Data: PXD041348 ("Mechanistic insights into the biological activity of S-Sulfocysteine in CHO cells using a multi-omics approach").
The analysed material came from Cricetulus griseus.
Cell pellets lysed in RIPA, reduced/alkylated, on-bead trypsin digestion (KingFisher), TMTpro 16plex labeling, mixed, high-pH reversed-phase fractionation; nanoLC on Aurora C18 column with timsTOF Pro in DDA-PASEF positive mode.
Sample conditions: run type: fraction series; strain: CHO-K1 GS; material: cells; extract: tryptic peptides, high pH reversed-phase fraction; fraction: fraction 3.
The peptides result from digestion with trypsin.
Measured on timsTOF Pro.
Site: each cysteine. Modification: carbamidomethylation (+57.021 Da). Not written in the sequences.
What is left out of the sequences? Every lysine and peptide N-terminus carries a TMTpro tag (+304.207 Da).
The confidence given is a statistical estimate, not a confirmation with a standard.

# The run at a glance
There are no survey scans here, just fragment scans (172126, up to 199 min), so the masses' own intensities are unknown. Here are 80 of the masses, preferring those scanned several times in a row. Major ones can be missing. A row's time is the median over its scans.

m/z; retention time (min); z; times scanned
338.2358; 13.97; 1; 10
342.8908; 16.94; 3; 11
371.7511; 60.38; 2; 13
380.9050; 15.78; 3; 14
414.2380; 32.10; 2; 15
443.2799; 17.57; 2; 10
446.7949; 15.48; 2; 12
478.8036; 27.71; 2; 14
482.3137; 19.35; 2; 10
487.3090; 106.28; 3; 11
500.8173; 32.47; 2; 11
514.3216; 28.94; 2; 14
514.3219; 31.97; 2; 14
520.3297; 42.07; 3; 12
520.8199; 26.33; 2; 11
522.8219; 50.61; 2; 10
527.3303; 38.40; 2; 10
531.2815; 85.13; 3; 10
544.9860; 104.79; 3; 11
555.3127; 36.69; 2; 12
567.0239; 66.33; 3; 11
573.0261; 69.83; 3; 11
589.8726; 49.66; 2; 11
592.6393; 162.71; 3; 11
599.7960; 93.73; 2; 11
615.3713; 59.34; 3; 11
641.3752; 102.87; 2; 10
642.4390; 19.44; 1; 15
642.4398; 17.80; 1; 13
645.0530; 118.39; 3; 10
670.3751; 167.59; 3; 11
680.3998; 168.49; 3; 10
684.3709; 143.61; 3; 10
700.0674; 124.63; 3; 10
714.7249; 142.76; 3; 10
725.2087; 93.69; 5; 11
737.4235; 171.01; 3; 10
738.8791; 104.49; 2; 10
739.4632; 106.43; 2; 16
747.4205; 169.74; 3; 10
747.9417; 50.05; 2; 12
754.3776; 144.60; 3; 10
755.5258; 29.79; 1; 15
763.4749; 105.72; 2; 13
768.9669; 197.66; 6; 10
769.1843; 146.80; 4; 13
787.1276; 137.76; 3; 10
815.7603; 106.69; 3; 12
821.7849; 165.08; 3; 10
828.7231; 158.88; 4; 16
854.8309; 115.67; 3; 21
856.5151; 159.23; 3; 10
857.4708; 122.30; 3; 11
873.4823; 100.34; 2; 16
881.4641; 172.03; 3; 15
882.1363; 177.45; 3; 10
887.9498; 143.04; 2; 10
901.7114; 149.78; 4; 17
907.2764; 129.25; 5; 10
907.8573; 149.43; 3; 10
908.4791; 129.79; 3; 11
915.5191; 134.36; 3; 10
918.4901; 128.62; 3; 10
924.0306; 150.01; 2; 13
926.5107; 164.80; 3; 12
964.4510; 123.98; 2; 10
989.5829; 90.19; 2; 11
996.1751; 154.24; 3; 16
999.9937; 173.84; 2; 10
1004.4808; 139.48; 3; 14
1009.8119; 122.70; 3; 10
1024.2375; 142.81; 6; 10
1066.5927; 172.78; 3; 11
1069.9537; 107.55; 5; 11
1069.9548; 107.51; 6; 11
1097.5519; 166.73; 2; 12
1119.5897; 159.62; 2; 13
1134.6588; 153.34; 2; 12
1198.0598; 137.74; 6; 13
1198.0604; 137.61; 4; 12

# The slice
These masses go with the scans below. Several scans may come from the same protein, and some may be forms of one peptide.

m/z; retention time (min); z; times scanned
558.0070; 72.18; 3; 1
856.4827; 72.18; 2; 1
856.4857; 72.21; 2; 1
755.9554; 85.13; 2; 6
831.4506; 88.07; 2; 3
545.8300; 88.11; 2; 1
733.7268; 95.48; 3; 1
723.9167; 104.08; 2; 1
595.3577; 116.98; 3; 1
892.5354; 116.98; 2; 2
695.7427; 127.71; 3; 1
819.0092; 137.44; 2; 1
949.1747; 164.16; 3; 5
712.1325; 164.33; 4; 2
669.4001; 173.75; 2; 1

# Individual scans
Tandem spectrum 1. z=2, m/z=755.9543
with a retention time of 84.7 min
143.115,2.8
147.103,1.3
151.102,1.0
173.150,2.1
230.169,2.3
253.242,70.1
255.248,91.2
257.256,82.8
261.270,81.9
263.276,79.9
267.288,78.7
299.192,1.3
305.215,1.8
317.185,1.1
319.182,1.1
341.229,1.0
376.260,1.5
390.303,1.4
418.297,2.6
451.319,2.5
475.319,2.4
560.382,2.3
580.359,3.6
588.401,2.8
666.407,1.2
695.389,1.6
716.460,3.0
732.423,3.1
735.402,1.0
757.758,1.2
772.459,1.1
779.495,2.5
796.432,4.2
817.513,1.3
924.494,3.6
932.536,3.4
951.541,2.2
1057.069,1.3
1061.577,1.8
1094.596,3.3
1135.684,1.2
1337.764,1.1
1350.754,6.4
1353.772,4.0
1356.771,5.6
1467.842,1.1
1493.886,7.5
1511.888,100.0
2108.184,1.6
Peak assignments:
- 305.215: cleaved tag
- 451.319: y1
- 560.382: b3
- 666.407: y3
- 732.423: b5
- 779.495: y4
- 951.541: y6
Proposed peptide: AAIGDINTK
Conf.: fairly confident
Lower-ranked matches: nothing close
Protein: Structural maintenance of chromosomes protein (Smc4, A0A8C2MZE3)
Looks chimeric with: LGIQTDEK [z=2] - b2 475.319, y2 580.359, b3 588.401, y3 695.389, b4 716.460, y4 796.432, b5 817.513, y5 924.494, b6 932.536, b7 1061.577, y7 1094.596

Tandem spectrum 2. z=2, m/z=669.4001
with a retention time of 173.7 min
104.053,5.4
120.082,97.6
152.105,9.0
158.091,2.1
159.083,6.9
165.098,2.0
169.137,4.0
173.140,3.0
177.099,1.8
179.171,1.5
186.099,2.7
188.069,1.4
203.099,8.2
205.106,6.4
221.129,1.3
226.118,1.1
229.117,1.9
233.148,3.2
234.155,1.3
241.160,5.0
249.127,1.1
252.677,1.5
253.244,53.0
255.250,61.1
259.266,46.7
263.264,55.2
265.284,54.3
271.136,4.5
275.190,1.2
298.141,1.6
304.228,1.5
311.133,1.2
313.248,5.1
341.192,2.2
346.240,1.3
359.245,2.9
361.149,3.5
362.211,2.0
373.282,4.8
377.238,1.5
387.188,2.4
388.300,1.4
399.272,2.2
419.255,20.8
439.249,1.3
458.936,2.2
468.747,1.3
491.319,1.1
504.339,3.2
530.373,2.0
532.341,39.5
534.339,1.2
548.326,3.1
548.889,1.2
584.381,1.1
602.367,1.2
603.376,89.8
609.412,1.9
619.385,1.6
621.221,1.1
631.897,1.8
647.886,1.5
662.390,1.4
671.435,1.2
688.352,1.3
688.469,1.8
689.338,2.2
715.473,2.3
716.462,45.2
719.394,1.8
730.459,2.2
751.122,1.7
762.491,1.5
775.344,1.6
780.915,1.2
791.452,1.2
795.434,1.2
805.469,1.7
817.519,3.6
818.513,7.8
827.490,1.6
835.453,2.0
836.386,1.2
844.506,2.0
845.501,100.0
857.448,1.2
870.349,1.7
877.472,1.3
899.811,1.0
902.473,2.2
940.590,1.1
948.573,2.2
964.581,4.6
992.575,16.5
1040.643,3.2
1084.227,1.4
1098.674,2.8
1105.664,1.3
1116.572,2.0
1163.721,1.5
Peak assignments:
- 120.082: imm F
- 233.148: y2
- 346.240: y3
- 419.255: b1
- 504.339: a2
- 532.341: b2
- 603.376: b3
- 688.469: a4
- 716.462: b4
- 827.490: b5-H2O
- 845.501: b5
- 964.581: a6
- 992.575: b6
- 1105.664: b7
Proposed peptide: NIAIEFLTL
Conf.: confident
Lower-ranked matches: nothing close
Protein: Structural maintenance of chromosomes protein (Smc4, A0A8C2MZE3)

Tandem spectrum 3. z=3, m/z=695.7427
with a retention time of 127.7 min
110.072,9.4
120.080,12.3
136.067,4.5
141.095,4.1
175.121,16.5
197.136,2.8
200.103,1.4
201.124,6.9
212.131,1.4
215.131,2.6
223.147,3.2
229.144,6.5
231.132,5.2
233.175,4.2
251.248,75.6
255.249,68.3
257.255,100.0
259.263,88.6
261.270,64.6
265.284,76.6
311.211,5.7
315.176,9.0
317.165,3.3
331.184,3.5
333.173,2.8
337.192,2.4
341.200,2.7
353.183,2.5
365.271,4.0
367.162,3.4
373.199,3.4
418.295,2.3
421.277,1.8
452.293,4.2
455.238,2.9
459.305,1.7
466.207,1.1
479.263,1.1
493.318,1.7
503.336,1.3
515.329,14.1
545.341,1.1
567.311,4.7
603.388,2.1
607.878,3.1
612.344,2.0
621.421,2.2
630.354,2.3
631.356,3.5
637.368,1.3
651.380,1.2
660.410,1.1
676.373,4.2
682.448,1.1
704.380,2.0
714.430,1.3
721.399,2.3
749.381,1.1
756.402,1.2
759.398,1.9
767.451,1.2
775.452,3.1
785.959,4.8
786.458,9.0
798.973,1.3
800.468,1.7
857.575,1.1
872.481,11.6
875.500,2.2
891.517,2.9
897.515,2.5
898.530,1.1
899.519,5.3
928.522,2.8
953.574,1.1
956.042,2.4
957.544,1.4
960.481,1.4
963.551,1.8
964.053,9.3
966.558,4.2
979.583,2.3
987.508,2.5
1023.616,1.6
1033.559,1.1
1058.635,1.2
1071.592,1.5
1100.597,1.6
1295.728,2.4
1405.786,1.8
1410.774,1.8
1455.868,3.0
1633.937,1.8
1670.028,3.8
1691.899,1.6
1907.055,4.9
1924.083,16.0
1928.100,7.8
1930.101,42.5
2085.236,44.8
Peak assignments:
- 120.080: imm F
- 175.121: y1
- 493.318: b3^2
- 515.329: y4
- 612.344: y5-H2O
- 630.354: y5
- 759.398: y6
- 785.959: b8^2
- 786.458: b8^2 iso1
- 872.481: y7
- 899.519: b10^2
- 956.042: b11^2
- 987.508: y8
- 1100.597: y9
- 1455.868: b7
- 1633.937: y11
Proposed peptide: FTKLDLEDVQLR
Conf.: fairly confident
Lower-ranked matches: nothing close
Protein: Structural maintenance of chromosomes protein (Smc4, A0A8C2MZE3)

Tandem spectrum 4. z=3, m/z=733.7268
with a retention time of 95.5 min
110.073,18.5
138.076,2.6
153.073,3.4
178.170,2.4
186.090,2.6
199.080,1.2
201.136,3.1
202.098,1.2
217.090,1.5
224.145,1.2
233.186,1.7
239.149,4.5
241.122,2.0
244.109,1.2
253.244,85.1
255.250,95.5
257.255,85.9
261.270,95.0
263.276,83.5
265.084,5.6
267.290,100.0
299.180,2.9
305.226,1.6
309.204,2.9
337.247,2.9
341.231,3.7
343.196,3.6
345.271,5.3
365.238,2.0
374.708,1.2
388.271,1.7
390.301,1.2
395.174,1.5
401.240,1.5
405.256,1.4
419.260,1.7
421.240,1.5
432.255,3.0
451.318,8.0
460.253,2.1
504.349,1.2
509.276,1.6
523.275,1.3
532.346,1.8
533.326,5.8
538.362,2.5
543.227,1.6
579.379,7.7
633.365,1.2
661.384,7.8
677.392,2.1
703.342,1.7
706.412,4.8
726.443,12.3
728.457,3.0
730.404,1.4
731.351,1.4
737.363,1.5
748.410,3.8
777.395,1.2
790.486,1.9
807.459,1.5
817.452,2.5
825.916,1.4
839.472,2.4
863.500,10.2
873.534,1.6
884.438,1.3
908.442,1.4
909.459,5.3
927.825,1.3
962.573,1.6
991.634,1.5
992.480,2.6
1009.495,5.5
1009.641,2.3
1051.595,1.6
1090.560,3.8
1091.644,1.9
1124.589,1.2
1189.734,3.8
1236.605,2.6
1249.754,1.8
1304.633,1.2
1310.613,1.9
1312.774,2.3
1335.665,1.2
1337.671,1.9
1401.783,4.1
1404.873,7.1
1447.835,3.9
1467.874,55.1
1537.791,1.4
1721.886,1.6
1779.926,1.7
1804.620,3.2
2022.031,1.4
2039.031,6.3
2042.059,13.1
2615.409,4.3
Peak assignments:
- 110.073: imm H
- 432.255: y4^2
- 451.318: y1
- 533.326: b2
- 579.379: y2
- 661.384: b3
- 726.443: y3
- 730.404: b4-H2O
- 737.363: b10^2
- 748.410: b4
- 863.500: y4
- 908.442: b5
- 962.573: y5
- 992.480: b6-NH3
- 1009.495: b6
- 1090.560: b7-H2O
- 1779.926: y12
Proposed peptide: DIQSCTVEVHFQK
Conf.: fairly confident
Lower-ranked matches: nothing close
Protein: Structural maintenance of chromosomes protein (Smc4, A0A8C2MZE3)

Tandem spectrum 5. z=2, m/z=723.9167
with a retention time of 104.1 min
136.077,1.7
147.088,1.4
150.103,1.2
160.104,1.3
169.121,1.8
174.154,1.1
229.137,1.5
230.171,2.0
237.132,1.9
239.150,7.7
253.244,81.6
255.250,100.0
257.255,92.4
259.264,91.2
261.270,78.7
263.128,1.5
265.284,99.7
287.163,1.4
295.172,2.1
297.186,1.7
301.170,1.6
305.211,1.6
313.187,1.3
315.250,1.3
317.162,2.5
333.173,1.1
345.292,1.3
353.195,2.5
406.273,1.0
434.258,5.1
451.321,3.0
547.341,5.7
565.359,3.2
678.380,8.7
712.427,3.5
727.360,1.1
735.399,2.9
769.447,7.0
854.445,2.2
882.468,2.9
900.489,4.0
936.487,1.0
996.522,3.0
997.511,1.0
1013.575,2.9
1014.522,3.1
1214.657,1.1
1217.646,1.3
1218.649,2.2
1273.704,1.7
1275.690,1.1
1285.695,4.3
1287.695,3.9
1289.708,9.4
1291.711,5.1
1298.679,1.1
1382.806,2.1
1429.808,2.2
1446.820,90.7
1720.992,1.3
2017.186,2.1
Peak assignments:
- 305.211: cleaved tag
- 434.258: b1
- 451.321: y1
- 547.341: b2
- 565.359: y2
- 678.380: b3
- 712.427: y3
- 735.399: b4
- 769.447: y4
- 882.468: b5
- 900.489: y5
- 996.522: b6
- 1013.575: y6
- 1446.820: prec
Proposed peptide: ELMGFNK
Conf.: fairly confident
Lower-ranked matches: nothing close
Protein: Structural maintenance of chromosomes protein (Smc4, A0A8C2MZE3)

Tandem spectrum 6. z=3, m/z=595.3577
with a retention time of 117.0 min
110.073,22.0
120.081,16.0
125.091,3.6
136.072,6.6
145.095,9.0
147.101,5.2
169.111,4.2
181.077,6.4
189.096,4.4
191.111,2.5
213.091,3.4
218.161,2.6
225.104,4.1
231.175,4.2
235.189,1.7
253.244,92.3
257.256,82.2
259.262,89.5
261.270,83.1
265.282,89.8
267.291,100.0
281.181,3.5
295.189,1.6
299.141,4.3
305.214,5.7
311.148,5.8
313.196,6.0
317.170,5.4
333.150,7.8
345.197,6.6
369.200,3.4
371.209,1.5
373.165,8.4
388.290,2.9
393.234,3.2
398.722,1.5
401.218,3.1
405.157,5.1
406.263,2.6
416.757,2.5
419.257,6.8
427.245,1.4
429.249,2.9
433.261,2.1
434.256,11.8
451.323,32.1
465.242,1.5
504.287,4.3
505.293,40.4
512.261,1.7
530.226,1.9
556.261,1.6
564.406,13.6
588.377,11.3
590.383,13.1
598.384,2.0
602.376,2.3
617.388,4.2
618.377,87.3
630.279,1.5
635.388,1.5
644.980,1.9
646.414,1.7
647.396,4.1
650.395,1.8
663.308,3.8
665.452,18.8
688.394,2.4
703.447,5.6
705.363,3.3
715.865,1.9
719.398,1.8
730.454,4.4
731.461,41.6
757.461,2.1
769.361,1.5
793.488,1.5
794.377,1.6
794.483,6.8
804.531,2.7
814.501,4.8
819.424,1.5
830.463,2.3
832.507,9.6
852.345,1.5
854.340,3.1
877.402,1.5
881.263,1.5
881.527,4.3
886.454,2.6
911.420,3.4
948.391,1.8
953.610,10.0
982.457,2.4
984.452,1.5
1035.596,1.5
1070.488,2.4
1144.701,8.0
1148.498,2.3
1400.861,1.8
Peak assignments:
- 305.214: cleaved tag
- 406.263: a1
- 434.256: b1
- 451.323: y1
- 505.293: b2
- 564.406: y2
- 590.383: a3
- 618.377: b3
- 665.452: y3
- 731.461: b4
- 794.483: y4
- 814.501: b5-H2O
- 832.507: b5
- 881.527: y5
- 1035.596: y7-H2O
Proposed peptide: EALITASETLK
Conf.: confident
Lower-ranked matches: nothing close
Protein: Structural maintenance of chromosomes protein (Smc4, A0A8C2MZE3)

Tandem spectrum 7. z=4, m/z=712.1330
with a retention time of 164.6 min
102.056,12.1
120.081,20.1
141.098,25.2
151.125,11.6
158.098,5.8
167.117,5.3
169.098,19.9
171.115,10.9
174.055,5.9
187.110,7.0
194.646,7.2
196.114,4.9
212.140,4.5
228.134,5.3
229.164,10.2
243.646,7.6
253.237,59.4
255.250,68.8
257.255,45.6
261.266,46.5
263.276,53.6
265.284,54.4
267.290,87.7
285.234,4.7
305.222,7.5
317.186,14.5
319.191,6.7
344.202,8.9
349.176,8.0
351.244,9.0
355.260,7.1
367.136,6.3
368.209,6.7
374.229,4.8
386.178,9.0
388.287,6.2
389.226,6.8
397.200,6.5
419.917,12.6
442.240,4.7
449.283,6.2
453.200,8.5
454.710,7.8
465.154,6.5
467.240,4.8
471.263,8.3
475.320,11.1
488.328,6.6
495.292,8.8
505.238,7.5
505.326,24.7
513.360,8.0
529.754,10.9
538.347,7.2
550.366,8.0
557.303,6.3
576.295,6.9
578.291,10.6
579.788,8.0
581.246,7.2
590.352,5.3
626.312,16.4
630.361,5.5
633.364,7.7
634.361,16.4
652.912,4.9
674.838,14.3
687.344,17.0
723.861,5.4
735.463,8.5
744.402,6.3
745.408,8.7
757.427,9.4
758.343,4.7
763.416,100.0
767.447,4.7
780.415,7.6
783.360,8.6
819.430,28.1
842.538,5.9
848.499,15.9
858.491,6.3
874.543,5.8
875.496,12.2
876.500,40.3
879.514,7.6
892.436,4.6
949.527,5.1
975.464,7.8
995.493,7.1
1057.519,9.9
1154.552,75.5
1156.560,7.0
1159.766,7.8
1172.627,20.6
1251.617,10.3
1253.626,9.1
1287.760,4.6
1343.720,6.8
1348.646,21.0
Peak assignments:
- 102.056: imm E
- 471.263: y5
- 505.326: b2
- 626.312: y13^2
- 634.361: b3
- 674.838: y14^2
- 687.344: y7
- 745.408: b4-H2O
- 763.416: b4
- 819.430: y17-H2O^2
- 858.491: b5-H2O
- 876.500: b5
- 1057.519: y11
- 1154.552: y12
- 1172.627: b8-H2O
- 1251.617: y13
- 1348.646: y14
Proposed peptide: SLEEILNSIPPPPPPAMASEAGAPR
Conf.: fairly confident
Lower-ranked matches: nothing close
Protein: Structural maintenance of chromosomes protein (Smc4, A0A8C2MZE3)

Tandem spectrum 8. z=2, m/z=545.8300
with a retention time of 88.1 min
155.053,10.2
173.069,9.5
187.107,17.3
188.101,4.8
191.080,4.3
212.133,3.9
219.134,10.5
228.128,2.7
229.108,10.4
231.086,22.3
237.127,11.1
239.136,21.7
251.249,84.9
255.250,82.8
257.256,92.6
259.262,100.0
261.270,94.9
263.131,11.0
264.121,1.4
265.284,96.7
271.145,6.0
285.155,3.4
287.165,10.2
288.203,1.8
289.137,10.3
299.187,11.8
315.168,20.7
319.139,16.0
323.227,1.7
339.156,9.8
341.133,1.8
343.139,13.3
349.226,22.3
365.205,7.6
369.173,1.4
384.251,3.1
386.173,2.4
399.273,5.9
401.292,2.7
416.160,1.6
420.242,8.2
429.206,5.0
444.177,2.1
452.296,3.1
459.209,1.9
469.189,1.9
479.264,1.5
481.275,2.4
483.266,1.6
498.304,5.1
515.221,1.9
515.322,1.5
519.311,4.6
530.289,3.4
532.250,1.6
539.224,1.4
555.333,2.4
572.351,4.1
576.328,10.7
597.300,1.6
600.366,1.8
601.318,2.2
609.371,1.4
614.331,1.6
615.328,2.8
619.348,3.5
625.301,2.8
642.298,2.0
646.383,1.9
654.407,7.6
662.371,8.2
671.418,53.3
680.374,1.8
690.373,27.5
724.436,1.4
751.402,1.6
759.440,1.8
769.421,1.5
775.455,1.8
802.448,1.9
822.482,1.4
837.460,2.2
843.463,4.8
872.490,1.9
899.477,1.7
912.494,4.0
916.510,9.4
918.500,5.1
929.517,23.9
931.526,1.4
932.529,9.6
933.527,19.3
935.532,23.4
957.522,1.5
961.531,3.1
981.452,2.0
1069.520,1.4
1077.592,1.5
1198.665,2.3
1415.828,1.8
Peak assignments:
- 288.203: y2
- 401.292: y3
- 420.242: b1
- 498.304: y4-NH3
- 515.322: y4
- 519.311: b2
- 555.333: y5-NH3
- 572.351: y5
- 576.328: b3
- 671.418: y6
- 690.373: b4
Proposed peptide: DVGNLLR
Conf.: fairly confident
Lower-ranked matches: nothing close
Protein: Structural maintenance of chromosomes protein (Smc4, A0A8C2MZE3)

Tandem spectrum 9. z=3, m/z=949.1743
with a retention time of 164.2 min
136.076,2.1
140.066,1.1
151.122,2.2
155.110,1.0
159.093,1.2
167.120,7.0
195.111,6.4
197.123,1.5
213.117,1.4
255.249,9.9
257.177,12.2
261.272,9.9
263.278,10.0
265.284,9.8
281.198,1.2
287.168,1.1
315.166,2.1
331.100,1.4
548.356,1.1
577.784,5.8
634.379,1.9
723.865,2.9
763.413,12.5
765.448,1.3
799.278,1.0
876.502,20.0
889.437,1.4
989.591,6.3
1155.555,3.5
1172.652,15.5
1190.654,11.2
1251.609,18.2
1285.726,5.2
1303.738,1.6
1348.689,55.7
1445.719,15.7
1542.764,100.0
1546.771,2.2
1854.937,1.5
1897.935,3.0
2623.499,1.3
Same neutral mass as scan 7, in a different charge state and at about the same time. Recurring here: scan 7's b4, b5 and y13.
Peak assignments:
- 195.111: int(PP)
- 315.166: int(LNS)
- 577.784: y12^2
- 634.379: b3
- 763.413: b4
- 876.502: b5
- 889.437: y9
- 989.591: b6
- 1172.652: b8-H2O
- 1190.654: b8
- 1251.609: y13
- 1285.726: b9-H2O
- 1303.738: b9
- 1348.689: y14
- 1445.719: y15
- 1542.764: y16
Proposed peptide: SLEEILNSIPPPPPPAMASEAGAPR
Conf.: fairly confident
Lower-ranked matches: nothing close
Protein: Structural maintenance of chromosomes protein (Smc4, A0A8C2MZE3)

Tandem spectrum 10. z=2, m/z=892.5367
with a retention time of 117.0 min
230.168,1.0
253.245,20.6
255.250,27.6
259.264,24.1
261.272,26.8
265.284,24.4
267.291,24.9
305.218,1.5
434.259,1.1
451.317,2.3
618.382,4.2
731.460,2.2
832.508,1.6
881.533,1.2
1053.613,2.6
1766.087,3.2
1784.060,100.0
Same neutral mass as scan 6, in a different charge state and at about the same time. Recurring here: scan 6's b1, b3, b4, b5, y1 and y5.
Peak assignments:
- 434.259: b1
- 451.317: y1
- 618.382: b3
- 731.460: b4
- 832.508: b5
- 881.533: y5
- 1053.613: y7
- 1784.060: prec
Proposed peptide: EALITASETLK
Conf.: fairly confident
Lower-ranked matches: nothing close
Protein: Structural maintenance of chromosomes protein (Smc4, A0A8C2MZE3)

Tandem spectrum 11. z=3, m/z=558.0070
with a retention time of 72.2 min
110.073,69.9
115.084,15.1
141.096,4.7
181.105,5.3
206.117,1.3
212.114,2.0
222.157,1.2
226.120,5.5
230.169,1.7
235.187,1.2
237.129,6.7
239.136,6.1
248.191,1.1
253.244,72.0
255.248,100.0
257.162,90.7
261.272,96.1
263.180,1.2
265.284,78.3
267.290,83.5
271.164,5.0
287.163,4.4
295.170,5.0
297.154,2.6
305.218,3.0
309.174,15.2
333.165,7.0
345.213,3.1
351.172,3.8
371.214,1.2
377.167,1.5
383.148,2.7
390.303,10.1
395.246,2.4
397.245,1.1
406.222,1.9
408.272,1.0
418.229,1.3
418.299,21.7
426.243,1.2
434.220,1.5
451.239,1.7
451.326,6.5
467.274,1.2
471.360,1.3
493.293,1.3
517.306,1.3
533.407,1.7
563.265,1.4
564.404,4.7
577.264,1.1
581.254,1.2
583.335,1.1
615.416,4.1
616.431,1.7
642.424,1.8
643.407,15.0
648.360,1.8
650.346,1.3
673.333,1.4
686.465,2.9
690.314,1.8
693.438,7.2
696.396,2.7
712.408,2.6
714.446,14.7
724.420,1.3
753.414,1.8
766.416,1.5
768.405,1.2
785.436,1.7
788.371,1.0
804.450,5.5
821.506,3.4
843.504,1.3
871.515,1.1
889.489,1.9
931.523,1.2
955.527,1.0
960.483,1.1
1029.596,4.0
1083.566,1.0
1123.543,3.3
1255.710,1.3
Peak assignments:
- 110.073: imm H
- 390.303: a1
- 418.299: b1
- 451.326: y1
- 564.404: y2
- 615.416: a3
- 643.407: b3
- 693.438: y3
- 714.446: b4
- 821.506: y4
- 1029.596: y6
Proposed peptide: LPQAHQELK
Conf.: confident
Lower-ranked matches: nothing close
Protein: Structural maintenance of chromosomes protein (Smc4, A0A8C2MZE3)

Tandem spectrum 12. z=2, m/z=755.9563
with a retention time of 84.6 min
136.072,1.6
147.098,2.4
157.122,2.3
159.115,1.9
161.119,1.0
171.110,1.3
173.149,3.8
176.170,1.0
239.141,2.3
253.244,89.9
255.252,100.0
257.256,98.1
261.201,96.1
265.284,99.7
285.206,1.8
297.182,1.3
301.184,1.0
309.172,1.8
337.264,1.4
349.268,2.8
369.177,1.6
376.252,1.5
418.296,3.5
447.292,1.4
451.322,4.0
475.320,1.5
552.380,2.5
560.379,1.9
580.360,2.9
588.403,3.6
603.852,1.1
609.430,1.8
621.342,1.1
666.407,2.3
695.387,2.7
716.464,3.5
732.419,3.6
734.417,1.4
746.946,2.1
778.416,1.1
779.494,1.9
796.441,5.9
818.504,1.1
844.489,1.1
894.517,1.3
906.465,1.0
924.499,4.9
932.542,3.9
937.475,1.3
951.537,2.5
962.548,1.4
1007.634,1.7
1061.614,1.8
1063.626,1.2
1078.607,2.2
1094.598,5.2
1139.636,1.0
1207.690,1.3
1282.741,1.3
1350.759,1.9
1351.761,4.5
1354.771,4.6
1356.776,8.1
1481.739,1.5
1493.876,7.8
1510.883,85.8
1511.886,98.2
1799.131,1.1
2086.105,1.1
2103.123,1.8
Same precursor as scan 1 and at about the same time. Recurring here: scan 1's b3, b5, y1, y3, y4 and y6.
Peak assignments:
- 376.252: b1
- 447.292: b2
- 451.322: y1
- 560.379: b3
- 666.407: y3
- 732.419: b5
- 746.946: prec-H2O^2
- 779.494: y4
- 894.517: y5
- 951.537: y6
Proposed peptide: AAIGDINTK
Conf.: fairly confident
Lower-ranked matches: nothing close
Protein: Structural maintenance of chromosomes protein (Smc4, A0A8C2MZE3)
Looks chimeric with: LGIQTDEK [z=2] - b2 475.320, y2 580.360, b3 588.403, y3 695.387, b4 716.464, y4 796.441, y5 924.499, b6 932.542, y7 1094.598

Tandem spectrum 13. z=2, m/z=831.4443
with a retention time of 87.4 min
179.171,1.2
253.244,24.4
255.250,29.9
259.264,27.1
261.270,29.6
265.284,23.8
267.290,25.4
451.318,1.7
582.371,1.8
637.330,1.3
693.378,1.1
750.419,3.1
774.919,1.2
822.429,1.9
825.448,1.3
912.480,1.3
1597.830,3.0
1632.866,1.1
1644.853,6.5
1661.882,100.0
Peak assignments:
- 451.318: y1
- 582.371: y2
- 637.330: b3
- 750.419: b4
- 822.429: prec-H2O^2
- 825.448: y4
- 912.480: y5
- 1661.882: prec
Proposed peptide: SNMLSNEMK
Conf.: fairly confident
Lower-ranked matches: nothing close
Protein: Structural maintenance of chromosomes protein (Smc4, A0A8C2MZE3)

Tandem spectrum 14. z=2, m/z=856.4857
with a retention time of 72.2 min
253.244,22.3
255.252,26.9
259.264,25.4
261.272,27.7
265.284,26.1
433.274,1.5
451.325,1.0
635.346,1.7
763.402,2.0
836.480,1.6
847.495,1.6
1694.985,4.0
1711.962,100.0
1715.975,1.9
Peak assignments:
- 433.274: b1
- 451.325: y1
- 635.346: b3
- 763.402: b4
- 836.480: y4
- 847.495: prec-H2O^2
- 1711.962: prec
Proposed peptide: QAMQIQEQK
Conf.: fairly confident
Lower-ranked matches: nothing close
Protein: Structural maintenance of chromosomes protein (Smc4, A0A8C2MZE3)

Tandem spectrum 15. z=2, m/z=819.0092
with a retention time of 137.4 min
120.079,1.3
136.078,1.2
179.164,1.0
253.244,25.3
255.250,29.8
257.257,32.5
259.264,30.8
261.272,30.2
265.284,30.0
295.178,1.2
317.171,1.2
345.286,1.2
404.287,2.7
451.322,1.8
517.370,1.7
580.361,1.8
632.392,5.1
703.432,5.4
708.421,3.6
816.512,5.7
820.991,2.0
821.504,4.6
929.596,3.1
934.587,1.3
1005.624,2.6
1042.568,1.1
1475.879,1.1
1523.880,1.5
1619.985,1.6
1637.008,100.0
Peak assignments:
- 404.287: b1
- 451.322: y1
- 517.370: b2
- 580.361: y2
- 632.392: b3
- 703.432: b4
- 708.421: y3
- 816.512: b5
- 821.504: y4
- 929.596: b6
- 934.587: y5
- 1005.624: y6
- 1637.008: prec
Proposed peptide: VLDAIIQEK
Conf.: fairly confident
Lower-ranked matches: nothing close
Protein: Structural maintenance of chromosomes protein (Smc4, A0A8C2MZE3)

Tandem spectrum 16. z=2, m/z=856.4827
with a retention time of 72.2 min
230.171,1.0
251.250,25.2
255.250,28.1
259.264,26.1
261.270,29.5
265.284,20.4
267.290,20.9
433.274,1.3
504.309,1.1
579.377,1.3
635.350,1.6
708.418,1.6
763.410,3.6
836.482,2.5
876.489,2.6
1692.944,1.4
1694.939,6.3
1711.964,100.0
Same precursor as scan 14 and at about the same time. The peaks in common include that scan's b1, b3, b4 and y4.
Peak assignments:
- 433.274: b1
- 504.309: b2
- 579.377: y2
- 635.350: b3
- 708.418: y3
- 763.410: b4
- 836.482: y4
- 876.489: b5
- 1711.964: prec
Proposed peptide: QAMQIQEQK
Conf.: fairly confident
Lower-ranked matches: nothing close
Protein: Structural maintenance of chromosomes protein (Smc4, A0A8C2MZE3)

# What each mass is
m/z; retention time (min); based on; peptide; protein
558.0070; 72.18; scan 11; LPQAHQELK; Smc4
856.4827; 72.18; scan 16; QAMQIQEQK; Smc4
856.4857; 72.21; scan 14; QAMQIQEQK; Smc4
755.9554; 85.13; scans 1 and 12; AAIGDINTK; Smc4
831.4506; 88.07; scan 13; SNMLSNEMK; Smc4
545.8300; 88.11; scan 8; DVGNLLR; Smc4
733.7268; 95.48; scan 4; DIQSCTVEVHFQK; Smc4
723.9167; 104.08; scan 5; ELMGFNK; Smc4
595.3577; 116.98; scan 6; EALITASETLK; Smc4
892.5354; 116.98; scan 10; EALITASETLK; Smc4
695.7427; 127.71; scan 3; FTKLDLEDVQLR; Smc4
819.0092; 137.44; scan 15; VLDAIIQEK; Smc4
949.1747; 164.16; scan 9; SLEEILNSIPPPPPPAMASEAGAPR; Smc4
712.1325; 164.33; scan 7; SLEEILNSIPPPPPPAMASEAGAPR; Smc4
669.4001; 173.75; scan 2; NIAIEFLTL; Smc4

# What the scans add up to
- Scans 1, 2, 3, 4, 5, 6, 7, 8, 9, 10, 11, 12, 13, 14, 15 and 16: 12 peptides of Structural maintenance of chromosomes protein (Smc4, A0A8C2MZE3). These scans cover residues 55-79, 152-164, 206-212, 301-309, 353-361, 388-399, 482-488, 523-533, 537-554, 597-605 and 787-795 of its 1286 residues.